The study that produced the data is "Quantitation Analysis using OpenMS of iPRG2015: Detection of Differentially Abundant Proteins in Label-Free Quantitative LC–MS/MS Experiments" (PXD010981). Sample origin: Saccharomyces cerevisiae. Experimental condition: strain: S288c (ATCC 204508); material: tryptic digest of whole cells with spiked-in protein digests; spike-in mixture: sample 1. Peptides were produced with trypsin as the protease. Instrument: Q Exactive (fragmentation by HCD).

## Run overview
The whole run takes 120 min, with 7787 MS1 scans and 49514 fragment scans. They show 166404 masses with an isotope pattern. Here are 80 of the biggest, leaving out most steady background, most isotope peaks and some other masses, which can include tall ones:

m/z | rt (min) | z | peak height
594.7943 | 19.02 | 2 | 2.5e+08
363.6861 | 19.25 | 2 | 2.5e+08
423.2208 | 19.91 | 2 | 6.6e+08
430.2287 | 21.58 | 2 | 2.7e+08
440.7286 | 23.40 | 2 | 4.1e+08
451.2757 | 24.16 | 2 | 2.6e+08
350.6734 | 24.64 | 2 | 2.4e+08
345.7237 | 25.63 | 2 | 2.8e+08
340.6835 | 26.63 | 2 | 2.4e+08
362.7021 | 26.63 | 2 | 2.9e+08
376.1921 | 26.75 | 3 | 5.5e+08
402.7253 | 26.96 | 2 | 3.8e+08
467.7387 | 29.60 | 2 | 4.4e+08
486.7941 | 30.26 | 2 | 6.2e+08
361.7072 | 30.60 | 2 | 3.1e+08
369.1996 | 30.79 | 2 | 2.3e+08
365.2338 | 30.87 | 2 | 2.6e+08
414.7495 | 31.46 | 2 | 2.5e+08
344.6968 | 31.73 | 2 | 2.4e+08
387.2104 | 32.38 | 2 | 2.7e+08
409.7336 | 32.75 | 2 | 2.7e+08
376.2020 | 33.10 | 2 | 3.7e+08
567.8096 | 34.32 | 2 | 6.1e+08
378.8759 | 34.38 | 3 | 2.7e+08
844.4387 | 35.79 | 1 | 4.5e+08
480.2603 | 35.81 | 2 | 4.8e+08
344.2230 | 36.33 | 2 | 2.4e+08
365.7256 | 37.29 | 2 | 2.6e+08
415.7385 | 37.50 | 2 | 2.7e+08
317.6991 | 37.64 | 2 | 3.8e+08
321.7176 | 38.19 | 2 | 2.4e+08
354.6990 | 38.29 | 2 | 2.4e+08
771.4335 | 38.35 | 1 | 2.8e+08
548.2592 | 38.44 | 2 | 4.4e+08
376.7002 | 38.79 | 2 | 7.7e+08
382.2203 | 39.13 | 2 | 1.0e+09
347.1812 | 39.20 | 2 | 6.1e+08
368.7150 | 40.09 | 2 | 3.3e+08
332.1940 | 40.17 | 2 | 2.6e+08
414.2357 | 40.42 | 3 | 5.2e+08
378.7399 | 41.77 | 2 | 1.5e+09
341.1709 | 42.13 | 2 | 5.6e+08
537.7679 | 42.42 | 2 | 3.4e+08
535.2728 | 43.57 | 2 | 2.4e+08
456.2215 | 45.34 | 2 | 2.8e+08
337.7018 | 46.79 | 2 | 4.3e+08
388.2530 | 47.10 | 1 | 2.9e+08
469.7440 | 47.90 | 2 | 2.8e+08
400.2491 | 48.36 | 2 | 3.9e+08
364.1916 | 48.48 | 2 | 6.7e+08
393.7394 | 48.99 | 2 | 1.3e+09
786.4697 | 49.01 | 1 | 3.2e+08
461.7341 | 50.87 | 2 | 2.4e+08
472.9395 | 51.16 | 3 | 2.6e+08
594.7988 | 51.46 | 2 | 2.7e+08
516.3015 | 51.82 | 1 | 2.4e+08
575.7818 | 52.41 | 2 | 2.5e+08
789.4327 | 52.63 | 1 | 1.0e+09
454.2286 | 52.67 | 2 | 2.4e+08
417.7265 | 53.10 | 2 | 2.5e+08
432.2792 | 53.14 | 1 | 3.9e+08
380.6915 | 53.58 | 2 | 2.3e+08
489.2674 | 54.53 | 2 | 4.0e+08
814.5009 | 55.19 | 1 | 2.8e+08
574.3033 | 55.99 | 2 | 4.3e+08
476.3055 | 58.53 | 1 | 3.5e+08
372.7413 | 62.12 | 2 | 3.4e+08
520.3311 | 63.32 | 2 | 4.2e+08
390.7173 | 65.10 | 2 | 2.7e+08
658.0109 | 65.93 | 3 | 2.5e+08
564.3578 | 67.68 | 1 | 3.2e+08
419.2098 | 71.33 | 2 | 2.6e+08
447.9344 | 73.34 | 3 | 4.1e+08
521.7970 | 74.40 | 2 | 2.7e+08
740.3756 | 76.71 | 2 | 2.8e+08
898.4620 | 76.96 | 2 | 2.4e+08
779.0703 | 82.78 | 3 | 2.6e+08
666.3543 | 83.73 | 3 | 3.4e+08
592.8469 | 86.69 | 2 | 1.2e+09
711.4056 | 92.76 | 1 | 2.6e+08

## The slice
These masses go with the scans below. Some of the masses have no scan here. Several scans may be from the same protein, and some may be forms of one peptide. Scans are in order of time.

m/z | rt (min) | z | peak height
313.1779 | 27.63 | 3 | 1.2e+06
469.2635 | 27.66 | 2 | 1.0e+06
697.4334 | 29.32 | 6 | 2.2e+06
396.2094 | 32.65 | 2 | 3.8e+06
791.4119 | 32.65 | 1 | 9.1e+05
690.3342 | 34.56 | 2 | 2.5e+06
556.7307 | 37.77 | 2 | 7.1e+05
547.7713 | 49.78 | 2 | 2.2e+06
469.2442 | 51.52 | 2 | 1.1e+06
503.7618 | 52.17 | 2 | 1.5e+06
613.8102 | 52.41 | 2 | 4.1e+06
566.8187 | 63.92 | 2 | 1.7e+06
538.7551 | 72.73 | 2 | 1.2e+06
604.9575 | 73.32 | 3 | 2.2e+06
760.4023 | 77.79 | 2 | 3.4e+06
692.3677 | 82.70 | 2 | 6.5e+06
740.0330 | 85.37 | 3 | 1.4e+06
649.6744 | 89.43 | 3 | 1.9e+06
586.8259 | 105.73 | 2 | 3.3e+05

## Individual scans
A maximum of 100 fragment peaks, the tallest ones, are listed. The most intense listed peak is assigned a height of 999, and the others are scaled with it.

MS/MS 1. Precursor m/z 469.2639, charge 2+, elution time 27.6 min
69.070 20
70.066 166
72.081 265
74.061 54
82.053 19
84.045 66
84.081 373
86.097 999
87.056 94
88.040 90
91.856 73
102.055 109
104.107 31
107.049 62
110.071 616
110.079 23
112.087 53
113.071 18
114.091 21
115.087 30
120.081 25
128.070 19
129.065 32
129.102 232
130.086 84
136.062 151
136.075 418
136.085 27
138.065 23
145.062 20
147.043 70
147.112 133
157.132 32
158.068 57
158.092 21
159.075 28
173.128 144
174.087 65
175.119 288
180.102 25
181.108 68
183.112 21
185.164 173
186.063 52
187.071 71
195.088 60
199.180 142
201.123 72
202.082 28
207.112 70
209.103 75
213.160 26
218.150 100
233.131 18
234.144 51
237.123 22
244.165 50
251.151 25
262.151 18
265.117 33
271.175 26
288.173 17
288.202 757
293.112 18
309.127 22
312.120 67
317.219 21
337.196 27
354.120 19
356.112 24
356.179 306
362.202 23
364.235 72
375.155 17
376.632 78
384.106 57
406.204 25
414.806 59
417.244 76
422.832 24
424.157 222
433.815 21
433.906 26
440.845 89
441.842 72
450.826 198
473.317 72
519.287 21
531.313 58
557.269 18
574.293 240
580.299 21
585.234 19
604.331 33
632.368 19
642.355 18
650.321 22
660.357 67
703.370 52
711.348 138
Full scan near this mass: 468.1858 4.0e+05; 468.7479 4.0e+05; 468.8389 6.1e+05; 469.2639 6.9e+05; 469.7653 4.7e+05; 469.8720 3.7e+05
Fragment annotation:
- 175.119: y1
- 288.202: y2
- 574.293: y5
- 711.348: y6
- 356.179: y6++
- 364.235: b3
- 650.321: b6
- 158.092: y1-NH3
- 271.175: y2-NH3
- 557.269: y5-NH3
- 199.180: a2
- 309.127: int. HGN
- 424.157: int. HGND
- 86.097: imm L/I
- 87.056: imm N
- 88.040: imm D
- 110.071: imm H
- 112.087: imm R-NH3
Proposed sequence: LLHGNDIR
Certainty: 0.90
Other possibilities: none
Source protein: U3 small nucleolar RNA-associated protein 4 (UTP4, Q06679)

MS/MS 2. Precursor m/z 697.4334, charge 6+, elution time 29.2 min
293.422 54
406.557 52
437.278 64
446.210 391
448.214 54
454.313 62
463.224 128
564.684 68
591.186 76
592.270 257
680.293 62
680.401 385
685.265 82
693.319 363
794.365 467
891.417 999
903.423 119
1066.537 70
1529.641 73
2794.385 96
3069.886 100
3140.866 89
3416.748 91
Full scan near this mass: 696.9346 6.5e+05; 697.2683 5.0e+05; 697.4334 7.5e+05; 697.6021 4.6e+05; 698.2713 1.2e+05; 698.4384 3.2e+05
Fragment annotation: no ion series assigned
Proposed sequence: unassigned

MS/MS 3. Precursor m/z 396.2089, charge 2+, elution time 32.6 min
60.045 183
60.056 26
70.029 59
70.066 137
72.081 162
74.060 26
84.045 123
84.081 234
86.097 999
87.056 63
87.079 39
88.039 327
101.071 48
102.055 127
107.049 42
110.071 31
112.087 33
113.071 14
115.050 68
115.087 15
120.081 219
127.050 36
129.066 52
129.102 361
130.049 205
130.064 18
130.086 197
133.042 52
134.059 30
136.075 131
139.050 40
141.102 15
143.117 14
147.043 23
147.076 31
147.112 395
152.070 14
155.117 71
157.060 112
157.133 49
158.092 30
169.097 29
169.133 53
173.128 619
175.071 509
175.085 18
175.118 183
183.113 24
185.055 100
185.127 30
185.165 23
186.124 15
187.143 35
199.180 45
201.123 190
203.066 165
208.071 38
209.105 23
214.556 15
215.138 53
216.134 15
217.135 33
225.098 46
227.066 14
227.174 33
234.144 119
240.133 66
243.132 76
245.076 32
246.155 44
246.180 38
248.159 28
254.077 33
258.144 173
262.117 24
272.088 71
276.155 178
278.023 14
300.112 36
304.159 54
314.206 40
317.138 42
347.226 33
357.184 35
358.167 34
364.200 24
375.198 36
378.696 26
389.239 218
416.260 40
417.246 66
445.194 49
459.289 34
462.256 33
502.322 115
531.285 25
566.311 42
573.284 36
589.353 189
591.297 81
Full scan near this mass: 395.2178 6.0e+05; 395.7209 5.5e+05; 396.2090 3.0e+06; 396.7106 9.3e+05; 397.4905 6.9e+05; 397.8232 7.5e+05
Fragment annotation:
- 147.112: y1
- 234.144: y2
- 347.226: y3
- 462.256: y4
- 591.297: y5
- 201.123: b2
- 445.194: b4
- 129.102: y1-H2O
- 130.086: y1-NH3
- 216.134: y2-H2O
- 573.284: y5-H2O
- 183.113: b2-H2O
- 60.045: a1
- 173.128: a2
- 84.045: imm E-H2O
- 84.081: imm K-NH3
- 86.097: imm L/I
- 88.039: imm D
- 102.055: imm E
Proposed sequence: SLEDISK
Certainty: 0.90
Other possibilities: DSSLLEK, 0.10
Another sequence also explains some of the peaks.
Source protein: Conserved oligomeric Golgi complex subunit 6 (COG6, P53959)

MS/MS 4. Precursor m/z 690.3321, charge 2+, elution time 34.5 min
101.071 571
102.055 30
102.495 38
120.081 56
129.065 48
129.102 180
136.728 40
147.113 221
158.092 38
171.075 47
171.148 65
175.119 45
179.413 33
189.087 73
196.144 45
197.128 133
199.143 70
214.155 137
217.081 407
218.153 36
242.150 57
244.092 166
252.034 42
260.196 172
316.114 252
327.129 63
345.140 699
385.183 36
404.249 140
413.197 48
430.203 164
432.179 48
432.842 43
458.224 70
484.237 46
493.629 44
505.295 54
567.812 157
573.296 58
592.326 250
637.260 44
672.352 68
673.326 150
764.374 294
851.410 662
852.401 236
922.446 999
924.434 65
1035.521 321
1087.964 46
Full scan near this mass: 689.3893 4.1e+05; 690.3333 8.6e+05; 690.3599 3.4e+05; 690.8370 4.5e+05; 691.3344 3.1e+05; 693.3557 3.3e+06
Fragment annotation:
- 147.113: y1
- 260.196: y2
- 404.249: y4
- 505.295: y5
- 592.326: y6
- 764.374: y8
- 851.410: y9
- 922.446: y10
- 1035.521: y11
- 217.081: b2
- 345.140: b3
- 458.224: b4
- 129.102: y1-H2O
- 573.296: y12-H2O++
- 327.129: b3-H2O
- 189.087: a2
- 214.155: int. QI-CO
- 242.150: int. QI
- 244.092: int. DQ
- 101.071: imm Q
Proposed sequence: TDQIASGDSTGSIK
Certainty: 0.99
Other possibilities: none
Source protein: U3 small nucleolar RNA-associated protein 4 (UTP4, Q06679)

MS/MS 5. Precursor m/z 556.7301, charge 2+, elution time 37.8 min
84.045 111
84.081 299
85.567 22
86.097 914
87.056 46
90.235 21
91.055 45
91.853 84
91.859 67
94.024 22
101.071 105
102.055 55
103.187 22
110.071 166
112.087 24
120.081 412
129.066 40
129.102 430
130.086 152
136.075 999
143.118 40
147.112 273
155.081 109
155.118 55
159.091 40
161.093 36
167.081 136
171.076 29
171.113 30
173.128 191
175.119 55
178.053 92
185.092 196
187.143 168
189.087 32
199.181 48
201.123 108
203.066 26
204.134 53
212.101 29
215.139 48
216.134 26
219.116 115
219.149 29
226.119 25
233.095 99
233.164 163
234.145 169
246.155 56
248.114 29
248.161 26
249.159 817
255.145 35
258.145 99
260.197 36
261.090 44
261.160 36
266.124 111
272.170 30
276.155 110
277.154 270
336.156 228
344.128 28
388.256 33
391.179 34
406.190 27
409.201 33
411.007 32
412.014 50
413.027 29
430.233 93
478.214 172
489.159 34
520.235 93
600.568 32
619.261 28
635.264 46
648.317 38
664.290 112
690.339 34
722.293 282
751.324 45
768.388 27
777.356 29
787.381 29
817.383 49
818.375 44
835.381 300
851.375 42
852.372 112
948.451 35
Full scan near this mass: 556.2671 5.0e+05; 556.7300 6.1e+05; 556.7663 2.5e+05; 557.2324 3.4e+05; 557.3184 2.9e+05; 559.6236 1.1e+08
Fragment annotation:
- 147.112: y1
- 276.155: y2
- 391.179: y3
- 478.214: y4
- 664.290: y5
- 751.324: y6
- 852.372: y7
- 261.090: b2
- 129.102: y1-H2O
- 130.086: y1-NH3
- 258.145: y2-H2O
- 344.128: b3-H2O
- 102.055: a1
- 233.095: a2
- 84.045: imm E-H2O
- 84.081: imm K-NH3
- 159.091: imm W
Proposed sequence: EMTSWSDEK
Certainty: 0.99
Other possibilities: none
Source protein: RQC trigger complex subunit CUE3 (CUE3, P53137)
Probably co-isolated: YLISDNGDSK [z=2] - y2 234.145, b2 277.154, y4 406.190, y5 520.235, y6 635.264, y7 722.293, y8 835.381

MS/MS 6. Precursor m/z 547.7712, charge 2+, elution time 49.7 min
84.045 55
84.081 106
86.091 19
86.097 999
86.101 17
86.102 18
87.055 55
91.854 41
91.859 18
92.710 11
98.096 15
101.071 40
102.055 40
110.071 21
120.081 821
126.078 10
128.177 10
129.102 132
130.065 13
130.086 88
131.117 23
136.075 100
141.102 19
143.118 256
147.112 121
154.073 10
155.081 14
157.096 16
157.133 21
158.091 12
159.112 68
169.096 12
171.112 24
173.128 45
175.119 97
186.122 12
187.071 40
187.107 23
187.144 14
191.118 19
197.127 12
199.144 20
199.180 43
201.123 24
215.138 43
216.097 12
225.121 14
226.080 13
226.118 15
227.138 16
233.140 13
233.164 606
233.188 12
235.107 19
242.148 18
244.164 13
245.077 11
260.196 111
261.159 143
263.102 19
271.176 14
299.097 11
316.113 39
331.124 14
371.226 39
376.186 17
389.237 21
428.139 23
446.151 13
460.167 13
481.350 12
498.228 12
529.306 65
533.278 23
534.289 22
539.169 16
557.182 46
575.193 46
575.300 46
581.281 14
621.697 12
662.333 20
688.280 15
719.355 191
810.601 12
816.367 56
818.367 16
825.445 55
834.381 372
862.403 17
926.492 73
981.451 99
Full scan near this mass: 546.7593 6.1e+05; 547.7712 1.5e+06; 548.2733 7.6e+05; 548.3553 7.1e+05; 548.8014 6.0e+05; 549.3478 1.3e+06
Fragment annotation:
- 147.112: y1
- 260.196: y2
- 389.237: y3
- 575.300: y5
- 662.333: y6
- 719.355: y7
- 834.381: y8
- 981.451: y9
- 261.159: b2
- 376.186: b3
- 129.102: y1-H2O
- 130.086: y1-NH3
- 371.226: y3-H2O
- 816.367: y8-H2O
- 233.164: a2
- 187.071: int. GE
- 235.107: int. FD-CO
- 263.102: int. FD
- 316.113: int. GEE
- 331.124: int. GSGE
- 84.045: imm E-H2O
- 84.081: imm K-NH3
- 86.097: imm L/I
- 102.055: imm E
- 120.081: imm F
Proposed sequence: LFDGSGEEIK
Certainty: 0.99
Other possibilities: none
Source protein: Bud emergence protein 1 (BEM1, P29366)

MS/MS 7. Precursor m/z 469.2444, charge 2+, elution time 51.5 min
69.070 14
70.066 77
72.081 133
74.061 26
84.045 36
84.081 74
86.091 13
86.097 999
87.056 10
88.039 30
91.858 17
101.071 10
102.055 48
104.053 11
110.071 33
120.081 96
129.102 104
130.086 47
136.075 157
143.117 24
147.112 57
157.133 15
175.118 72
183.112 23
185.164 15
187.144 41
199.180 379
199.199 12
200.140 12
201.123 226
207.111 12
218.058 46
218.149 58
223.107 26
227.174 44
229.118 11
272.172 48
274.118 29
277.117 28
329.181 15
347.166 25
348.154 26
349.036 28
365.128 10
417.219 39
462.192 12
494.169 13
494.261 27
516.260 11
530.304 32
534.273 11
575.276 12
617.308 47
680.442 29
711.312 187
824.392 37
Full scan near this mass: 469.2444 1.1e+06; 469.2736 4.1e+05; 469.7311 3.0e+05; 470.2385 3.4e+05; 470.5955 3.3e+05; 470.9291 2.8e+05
Fragment annotation:
- 147.112: y1
- 218.149: y2
- 494.261: y4
- 711.312: y6
- 824.392: y7
- 227.174: b2
- 129.102: y1-H2O
- 130.086: y1-NH3
- 200.140: y2-H2O
- 201.123: y2-NH3
- 329.181: y3-H2O
- 199.180: a2
- 218.058: int. GC[Carbamidomethyl]
- 277.117: int. FE
- 348.154: int. FEA
- 365.128: int. GC[Carbamidomethyl]F
- 494.169: int. GC[Carbamidomethyl]FE
- 84.045: imm E-H2O
- 84.081: imm K-NH3
- 86.097: imm L/I
- 102.055: imm E
- 120.081: imm F
Proposed sequence: LIGC[Carbamidomethyl]FEAK
Certainty: 0.99
Other possibilities: none
Source protein: Uncharacterized protein YGL159W (YGL159W, P53110)

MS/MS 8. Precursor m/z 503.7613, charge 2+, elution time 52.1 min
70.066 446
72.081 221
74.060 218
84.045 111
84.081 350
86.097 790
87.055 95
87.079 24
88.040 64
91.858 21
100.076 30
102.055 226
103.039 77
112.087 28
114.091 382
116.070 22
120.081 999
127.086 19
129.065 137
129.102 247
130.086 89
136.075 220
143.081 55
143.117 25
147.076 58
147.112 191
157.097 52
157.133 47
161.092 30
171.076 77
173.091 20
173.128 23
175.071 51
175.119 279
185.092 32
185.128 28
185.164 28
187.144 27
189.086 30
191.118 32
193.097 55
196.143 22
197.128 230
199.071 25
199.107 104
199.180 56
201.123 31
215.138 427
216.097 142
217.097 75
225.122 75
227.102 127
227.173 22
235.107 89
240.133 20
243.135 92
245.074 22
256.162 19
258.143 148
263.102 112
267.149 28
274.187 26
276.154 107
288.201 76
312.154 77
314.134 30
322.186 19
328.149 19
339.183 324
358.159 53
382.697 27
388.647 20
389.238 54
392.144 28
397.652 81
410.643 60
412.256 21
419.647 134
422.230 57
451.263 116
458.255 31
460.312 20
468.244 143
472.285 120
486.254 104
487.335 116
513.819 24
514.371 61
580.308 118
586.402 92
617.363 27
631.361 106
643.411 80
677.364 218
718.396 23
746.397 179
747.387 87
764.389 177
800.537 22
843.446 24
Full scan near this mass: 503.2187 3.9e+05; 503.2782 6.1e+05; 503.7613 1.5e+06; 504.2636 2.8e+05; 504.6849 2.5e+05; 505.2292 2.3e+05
Fragment annotation:
- 175.119: y1
- 288.201: y2
- 451.263: y3
- 580.308: y4
- 677.364: y5
- 339.183: y5++
- 764.389: y6
- 382.697: y6++
- 243.135: b2
- 225.122: b2-H2O
- 312.154: b3-H2O
- 102.055: a1
- 215.138: a2
- 314.134: int. SPE
- 70.066: imm P
- 84.045: imm E-H2O
- 86.097: imm L/I
- 112.087: imm R-NH3
- 136.075: imm Y
Proposed sequence: EISPEYLR
Certainty: 0.85
Other possibilities: none
Source protein: Protein SGM1 (SGM1, P47166)

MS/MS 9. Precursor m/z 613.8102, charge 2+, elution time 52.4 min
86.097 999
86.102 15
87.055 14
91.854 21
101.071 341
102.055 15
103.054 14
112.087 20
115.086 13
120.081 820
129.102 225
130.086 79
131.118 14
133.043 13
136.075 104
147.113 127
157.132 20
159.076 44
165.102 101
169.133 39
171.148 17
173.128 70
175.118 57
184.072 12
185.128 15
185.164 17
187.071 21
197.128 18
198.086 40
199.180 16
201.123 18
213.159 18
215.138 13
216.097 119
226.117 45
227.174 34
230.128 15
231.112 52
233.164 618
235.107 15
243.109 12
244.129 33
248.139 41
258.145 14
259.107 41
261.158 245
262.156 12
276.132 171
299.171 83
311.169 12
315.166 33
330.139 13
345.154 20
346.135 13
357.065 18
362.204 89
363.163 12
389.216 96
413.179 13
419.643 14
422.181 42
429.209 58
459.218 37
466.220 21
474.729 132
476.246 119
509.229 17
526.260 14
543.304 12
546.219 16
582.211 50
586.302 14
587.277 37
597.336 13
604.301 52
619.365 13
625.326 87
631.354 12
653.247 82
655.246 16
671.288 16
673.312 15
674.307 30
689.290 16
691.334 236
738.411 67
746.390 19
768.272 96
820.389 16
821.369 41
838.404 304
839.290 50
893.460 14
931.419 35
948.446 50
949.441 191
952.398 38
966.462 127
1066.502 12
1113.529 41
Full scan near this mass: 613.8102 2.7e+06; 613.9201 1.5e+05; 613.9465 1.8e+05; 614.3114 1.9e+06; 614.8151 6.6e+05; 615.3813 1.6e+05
Fragment annotation:
- 147.113: y1
- 362.204: y3
- 476.246: y4
- 604.301: y5
- 691.334: y6
- 838.404: y7
- 1113.529: y9
- 261.158: b2
- 389.216: b3
- 966.462: b8
- 129.102: y1-H2O
- 130.086: y1-NH3
- 244.129: y2-NH3
- 459.218: y4-NH3
- 587.277: y5-NH3
- 674.307: y6-NH3
- 820.389: y7-H2O
- 821.369: y7-NH3
- 474.729: y8-H2O++
- 948.446: b8-H2O
- 949.441: b8-NH3
- 233.164: a2
- 198.086: int. SQ-H2O
- 216.097: int. SQ
- 235.107: int. FS
- 243.109: int. QN
- 248.139: int. FQ-CO
- 276.132: int. FQ
- 330.139: int. SQN
- 345.154: int. QFS-H2O
- 363.163: int. QFS
- 86.097: imm L/I
- 87.055: imm N
- 101.071: imm Q
- 120.081: imm F
Proposed sequence: IFQFSQNTNK
Certainty: 0.99
Other possibilities: none
Source protein: U3 small nucleolar RNA-associated protein 4 (UTP4, Q06679)

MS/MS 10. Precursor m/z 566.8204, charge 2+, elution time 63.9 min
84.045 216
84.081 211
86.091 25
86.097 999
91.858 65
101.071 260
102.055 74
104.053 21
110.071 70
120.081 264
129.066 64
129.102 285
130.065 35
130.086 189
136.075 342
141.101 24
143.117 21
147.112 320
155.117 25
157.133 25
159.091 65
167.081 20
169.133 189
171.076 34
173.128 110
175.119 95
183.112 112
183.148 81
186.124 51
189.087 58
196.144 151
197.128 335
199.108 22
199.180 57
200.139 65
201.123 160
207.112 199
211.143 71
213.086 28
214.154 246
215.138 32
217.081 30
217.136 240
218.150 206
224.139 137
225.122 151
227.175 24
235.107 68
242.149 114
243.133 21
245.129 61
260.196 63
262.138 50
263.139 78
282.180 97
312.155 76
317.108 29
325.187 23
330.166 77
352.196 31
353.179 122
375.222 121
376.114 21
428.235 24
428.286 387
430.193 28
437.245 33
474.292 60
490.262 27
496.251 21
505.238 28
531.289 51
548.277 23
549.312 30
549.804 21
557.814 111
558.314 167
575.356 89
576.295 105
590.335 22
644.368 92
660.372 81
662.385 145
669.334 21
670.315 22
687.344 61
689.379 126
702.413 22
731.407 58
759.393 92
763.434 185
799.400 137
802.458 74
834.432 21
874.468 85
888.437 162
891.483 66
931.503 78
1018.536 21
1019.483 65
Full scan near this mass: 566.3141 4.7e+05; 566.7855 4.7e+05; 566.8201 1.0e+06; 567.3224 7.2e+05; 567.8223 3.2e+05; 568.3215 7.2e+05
Fragment annotation:
- 147.112: y1
- 218.150: y2
- 428.286: y4
- 575.356: y5
- 662.385: y6
- 763.434: y7
- 891.483: y8
- 242.149: b2
- 129.102: y1-H2O
- 130.086: y1-NH3
- 200.139: y2-H2O
- 201.123: y2-NH3
- 874.468: y8-NH3
- 437.245: y8-H2O++
- 224.139: b2-H2O
- 225.122: b2-NH3
- 352.196: b3-H2O
- 353.179: b3-NH3
- 687.344: b6-H2O
- 101.071: a1
- 214.154: a2
- 557.814: p-H2O++
- 171.076: int. TS-H2O
- 183.148: int. PL-CO
- 189.087: int. TS
- 207.112: int. SF-CO
- 211.143: int. PL
- 235.107: int. SF
- 245.129: int. FP
- 282.180: int. PLA
- 84.045: imm Q-NH3
- 84.081: imm K-NH3
- 86.097: imm L/I
- 120.081: imm F
Proposed sequence: QLQTSFPLAK
Certainty: 0.99
Other possibilities: none
Source protein: Conserved oligomeric Golgi complex subunit 6 (COG6, P53959)

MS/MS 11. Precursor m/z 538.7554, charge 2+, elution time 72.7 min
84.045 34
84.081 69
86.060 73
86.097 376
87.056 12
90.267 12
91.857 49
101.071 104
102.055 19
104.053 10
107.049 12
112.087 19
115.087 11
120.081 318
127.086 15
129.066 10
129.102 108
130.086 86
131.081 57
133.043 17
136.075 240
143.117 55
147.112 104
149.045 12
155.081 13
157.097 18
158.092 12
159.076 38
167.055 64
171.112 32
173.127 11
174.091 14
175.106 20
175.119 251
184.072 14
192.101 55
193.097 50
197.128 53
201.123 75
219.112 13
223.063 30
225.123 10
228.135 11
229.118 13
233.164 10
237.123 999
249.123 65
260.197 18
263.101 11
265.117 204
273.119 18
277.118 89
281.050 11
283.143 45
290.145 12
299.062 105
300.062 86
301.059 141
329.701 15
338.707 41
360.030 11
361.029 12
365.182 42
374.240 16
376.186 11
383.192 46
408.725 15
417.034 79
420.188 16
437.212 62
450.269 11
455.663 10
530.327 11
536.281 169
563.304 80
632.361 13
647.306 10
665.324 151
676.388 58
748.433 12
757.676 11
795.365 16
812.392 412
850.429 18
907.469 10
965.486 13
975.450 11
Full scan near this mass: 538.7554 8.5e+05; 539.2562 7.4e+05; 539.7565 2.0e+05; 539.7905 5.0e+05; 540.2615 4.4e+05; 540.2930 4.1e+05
Fragment annotation:
- 175.119: y1
- 290.145: y2
- 437.212: y3
- 536.281: y4
- 665.324: y5
- 812.392: y6
- 975.450: y7
- 265.117: b2
- 158.092: y1-NH3
- 273.119: y2-NH3
- 420.188: y3-NH3
- 647.306: y5-H2O
- 795.365: y6-NH3
- 237.123: a2
- 201.123: int. EV-CO
- 229.118: int. EV
- 249.123: int. FE-CO
- 263.101: int. FD
- 277.118: int. FE
- 376.186: int. FEV
- 84.045: imm E-H2O
- 102.055: imm E
- 112.087: imm R-NH3
- 120.081: imm F
- 136.075: imm Y
Proposed sequence: TYFEVFDR
Certainty: 0.99
Other possibilities: none
Source protein: Bud emergence protein 1 (BEM1, P29366)

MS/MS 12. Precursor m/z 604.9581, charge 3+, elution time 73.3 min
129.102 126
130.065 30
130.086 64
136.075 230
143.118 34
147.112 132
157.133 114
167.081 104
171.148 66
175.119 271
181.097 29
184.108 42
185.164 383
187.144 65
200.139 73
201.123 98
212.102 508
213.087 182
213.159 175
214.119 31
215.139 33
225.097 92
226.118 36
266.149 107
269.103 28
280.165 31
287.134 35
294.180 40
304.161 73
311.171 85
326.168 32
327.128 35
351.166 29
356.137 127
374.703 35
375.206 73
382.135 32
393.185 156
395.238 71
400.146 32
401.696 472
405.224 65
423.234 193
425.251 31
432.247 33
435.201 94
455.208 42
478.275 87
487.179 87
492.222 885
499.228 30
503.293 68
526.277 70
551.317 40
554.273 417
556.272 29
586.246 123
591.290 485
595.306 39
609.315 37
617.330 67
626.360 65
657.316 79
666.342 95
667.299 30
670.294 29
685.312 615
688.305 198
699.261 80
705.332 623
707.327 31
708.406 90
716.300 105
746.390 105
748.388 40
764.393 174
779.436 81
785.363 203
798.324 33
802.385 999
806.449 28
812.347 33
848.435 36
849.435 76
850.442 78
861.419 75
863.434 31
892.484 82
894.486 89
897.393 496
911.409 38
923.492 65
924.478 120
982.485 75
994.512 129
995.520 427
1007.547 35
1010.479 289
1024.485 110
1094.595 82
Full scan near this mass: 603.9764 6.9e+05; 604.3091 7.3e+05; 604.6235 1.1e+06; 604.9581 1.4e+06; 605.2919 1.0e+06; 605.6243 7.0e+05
Fragment annotation:
- 175.119: y1
- 304.161: y2
- 435.201: y3
- 492.222: y4
- 591.290: y5
- 705.332: y6
- 802.385: y7
- 401.696: y7++
- 423.234: b4
- 554.273: b5
- 685.312: b6
- 897.393: b8
- 1010.479: b9
- 287.134: y2-NH3
- 688.305: y6-NH3
- 785.363: y7-NH3
- 393.185: y7-NH3++
- 405.224: b4-H2O
- 667.299: b6-H2O
- 171.148: a2
- 395.238: a4
- 526.277: a5
- 657.316: a6
- 982.485: a9
- 184.108: int. PN-CO
- 212.102: int. PN
- 213.087: int. PD
- 214.119: int. NV
- 225.097: int. SH
- 311.171: int. PNV
- 326.168: int. PDL
- 356.137: int. SHM
- 400.146: int. HMM
- 455.208: int. VSHM
- 487.179: int. SHMM
- 499.228: int. PNVGM
Proposed sequence: VVSHMMPDLPNVGMER via the M+1 peak
Certainty: 0.99
Other possibilities: none
Source protein: Elongator complex protein 3 (ELP3, Q02908)

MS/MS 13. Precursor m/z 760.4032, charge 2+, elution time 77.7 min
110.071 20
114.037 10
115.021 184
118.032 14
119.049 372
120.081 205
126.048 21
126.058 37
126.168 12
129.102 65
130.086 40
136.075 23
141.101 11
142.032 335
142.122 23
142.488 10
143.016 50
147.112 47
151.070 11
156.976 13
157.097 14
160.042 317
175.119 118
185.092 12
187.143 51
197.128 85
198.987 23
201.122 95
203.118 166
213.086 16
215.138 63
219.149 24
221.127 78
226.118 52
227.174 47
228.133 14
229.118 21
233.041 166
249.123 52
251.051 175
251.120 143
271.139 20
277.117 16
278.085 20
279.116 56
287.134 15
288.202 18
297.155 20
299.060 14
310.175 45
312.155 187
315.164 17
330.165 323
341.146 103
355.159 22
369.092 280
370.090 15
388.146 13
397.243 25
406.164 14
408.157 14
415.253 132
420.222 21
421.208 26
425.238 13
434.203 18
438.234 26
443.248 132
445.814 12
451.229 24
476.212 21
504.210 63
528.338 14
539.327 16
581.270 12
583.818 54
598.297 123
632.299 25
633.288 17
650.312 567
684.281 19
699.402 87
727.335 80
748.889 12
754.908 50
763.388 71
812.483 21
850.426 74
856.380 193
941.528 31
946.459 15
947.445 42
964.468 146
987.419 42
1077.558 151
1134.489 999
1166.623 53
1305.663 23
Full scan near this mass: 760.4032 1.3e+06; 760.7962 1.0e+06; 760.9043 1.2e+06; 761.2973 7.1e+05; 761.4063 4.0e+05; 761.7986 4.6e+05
Fragment annotation:
- 147.112: y1
- 310.175: y2
- 438.234: y3
- 650.312: y5
- 763.388: y6
- 850.426: y7
- 964.468: y8
- 1077.558: y9
- 1305.663: y11
- 215.138: b2
- 330.165: b3
- 443.248: b4
- 129.102: y1-H2O
- 130.086: y1-NH3
- 420.222: y3-H2O
- 421.208: y3-NH3
- 632.299: y5-H2O
- 633.288: y5-NH3
- 946.459: y8-H2O
- 947.445: y8-NH3
- 197.128: b2-H2O
- 312.155: b3-H2O
- 425.238: b4-H2O
- 187.143: a2
- 415.253: a4
- 297.155: int. INS-H2O
- 315.164: int. INS
- 341.146: int. PDQ
- 504.210: int. PDQY
- 136.075: imm Y
Proposed sequence: LTDIINSIPDQYK
Certainty: 0.99
Other possibilities: none
Source protein: Elongator complex protein 3 (ELP3, Q02908)

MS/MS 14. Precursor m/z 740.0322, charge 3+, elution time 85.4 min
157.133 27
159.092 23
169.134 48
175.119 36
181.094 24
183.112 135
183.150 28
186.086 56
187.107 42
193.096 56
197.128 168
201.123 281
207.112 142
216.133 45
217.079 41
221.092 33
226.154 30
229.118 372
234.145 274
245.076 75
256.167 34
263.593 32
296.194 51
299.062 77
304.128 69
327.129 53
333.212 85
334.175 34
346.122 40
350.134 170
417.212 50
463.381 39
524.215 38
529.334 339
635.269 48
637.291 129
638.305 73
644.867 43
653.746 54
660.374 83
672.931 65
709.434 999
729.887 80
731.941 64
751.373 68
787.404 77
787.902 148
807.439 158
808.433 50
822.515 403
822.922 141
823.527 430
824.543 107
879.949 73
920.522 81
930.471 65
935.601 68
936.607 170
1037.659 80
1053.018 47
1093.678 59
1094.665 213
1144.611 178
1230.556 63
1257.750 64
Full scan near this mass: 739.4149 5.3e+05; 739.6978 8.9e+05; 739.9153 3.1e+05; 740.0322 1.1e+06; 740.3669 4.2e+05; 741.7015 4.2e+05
Fragment annotation:
- 234.145: y2
- 333.212: y3
- 529.334: y5
- 660.374: y6
- 807.439: y7
- 920.522: y8
- 1144.611: y10
- 729.887: y13++
- 787.404: y14++
- 822.922: y15++
- 879.949: y16++
- 930.471: y17++
- 229.118: b2
- 216.133: y2-H2O
- 256.167: y5-H2O++
- 201.123: a2
- 296.194: int. PVV
- 346.122: int. DET
- 787.902: y14++ 13C
Proposed sequence: LDETNADSNISHIFMPVVSK via the M+1 peak
Certainty: 0.99
Other possibilities: none
Source protein: Uncharacterized protein YGL159W (YGL159W, P53110)

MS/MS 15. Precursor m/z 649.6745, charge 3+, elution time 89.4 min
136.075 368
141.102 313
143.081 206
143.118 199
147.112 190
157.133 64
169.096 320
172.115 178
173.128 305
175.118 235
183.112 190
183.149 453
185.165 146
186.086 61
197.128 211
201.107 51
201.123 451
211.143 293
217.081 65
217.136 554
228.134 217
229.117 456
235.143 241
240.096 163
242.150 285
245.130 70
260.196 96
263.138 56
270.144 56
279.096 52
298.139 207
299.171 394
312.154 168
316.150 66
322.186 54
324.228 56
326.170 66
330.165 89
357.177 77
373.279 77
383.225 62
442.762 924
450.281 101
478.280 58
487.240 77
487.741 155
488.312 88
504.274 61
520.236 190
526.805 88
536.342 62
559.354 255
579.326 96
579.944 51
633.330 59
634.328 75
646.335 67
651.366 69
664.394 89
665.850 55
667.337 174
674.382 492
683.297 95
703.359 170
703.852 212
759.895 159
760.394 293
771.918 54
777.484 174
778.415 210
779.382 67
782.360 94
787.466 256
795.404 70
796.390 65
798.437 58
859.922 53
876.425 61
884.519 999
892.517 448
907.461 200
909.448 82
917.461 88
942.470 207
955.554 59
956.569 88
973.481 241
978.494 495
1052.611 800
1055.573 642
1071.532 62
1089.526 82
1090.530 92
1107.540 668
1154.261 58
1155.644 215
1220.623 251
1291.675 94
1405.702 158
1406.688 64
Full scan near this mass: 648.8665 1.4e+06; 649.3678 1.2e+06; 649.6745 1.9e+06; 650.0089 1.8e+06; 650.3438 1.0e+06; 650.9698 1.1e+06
Fragment annotation:
- 147.112: y1
- 450.281: y3
- 579.326: y4
- 778.415: y6
- 907.461: y7
- 978.494: y8
- 1107.540: y9
- 1220.623: y10
- 646.335: y11++
- 1405.702: y12
- 703.359: y12++
- 759.895: y13++
- 917.461: y16++
- 229.117: b2
- 330.165: b3
- 633.330: y5-NH3
- 1089.526: y9-H2O
- 312.154: b3-H2O
- 201.123: a2
- 298.139: int. DTV-H2O
- 299.171: int. LNA
- 316.150: int. DTV
- 1090.530: y9-H2O 13C
Proposed sequence: IDTVLNAIEAEQAEFRK
Certainty: 0.99
Other possibilities: none
Source protein: Peroxisomal membrane protein PEX14 (PEX14, P53112)

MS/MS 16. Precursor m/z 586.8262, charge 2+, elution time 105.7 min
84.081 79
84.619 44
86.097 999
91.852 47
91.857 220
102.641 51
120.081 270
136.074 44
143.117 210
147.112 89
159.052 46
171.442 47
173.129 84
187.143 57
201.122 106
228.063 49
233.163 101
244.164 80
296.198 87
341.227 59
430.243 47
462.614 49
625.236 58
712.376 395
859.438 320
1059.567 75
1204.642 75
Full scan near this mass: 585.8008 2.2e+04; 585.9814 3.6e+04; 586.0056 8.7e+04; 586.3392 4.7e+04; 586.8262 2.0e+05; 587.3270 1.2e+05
Fragment annotation:
- 712.376: y5
- 859.438: y6
- 1059.567: y8
- 201.122: b2
- 296.198: b3-H2O
- 173.129: a2
- 86.097: imm L/I
- 120.081: imm F
- 136.074: imm Y
Proposed sequence: LSLFYNIFR
Certainty: 0.80
Other possibilities: none
Source protein: Conserved oligomeric Golgi complex subunit 6 (COG6, P53959), if the peptide is right

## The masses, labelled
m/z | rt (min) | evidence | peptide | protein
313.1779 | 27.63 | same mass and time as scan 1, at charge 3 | LLHGNDIR | UTP4
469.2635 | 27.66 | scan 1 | LLHGNDIR | UTP4
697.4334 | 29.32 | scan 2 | unknown | -
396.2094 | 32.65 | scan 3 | SLEDISK | COG6
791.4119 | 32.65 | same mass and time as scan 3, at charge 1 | SLEDISK | COG6
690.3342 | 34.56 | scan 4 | TDQIASGDSTGSIK | UTP4
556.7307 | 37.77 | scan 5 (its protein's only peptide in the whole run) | EMTSWSDEK | CUE3 (rests on one peptide)
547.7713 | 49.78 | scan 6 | LFDGSGEEIK | BEM1
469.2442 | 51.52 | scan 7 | LIGC[Carbamidomethyl]FEAK | YGL159W
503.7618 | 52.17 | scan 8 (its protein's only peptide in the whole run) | EISPEYLR | SGM1 (rests on one peptide)
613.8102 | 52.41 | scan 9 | IFQFSQNTNK | UTP4
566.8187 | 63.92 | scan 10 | QLQTSFPLAK | COG6
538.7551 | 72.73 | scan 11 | TYFEVFDR | BEM1
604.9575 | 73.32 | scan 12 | VVSHMMPDLPNVGMER via the M+1 peak | ELP3
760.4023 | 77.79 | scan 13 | LTDIINSIPDQYK | ELP3
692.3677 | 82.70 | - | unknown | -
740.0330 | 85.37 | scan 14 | LDETNADSNISHIFMPVVSK via the M+1 peak | YGL159W
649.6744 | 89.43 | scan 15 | IDTVLNAIEAEQAEFRK | PEX14
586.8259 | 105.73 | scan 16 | LSLFYNIFR (uncertain) | COG6, if the peptide is right

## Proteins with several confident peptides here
- Scans 1, 4 and 9: 3 peptides of U3 small nucleolar RNA-associated protein 4 (UTP4, Q06679). These scans cover residues 250-263, 304-313 and 327-334 of its 776 residues.
- Scans 3 and 10: 2 peptides of Conserved oligomeric Golgi complex subunit 6 (COG6, P53959). These scans cover residues 548-554 and 637-646 of its 839 residues. Scan 16 may belong here too.
- Scans 6 and 11: 2 peptides of Bud emergence protein 1 (BEM1, P29366). These scans cover residues 125-132 and 522-531 of its 551 residues.
- Scans 7 and 14: 2 peptides of Uncharacterized protein YGL159W (YGL159W, P53110). These scans cover residues 52-71 and 101-108 of its 370 residues.
- Scans 12 and 13: 2 peptides of Elongator complex protein 3 (ELP3, Q02908). These scans cover residues 66-78 and 290-305 of its 557 residues.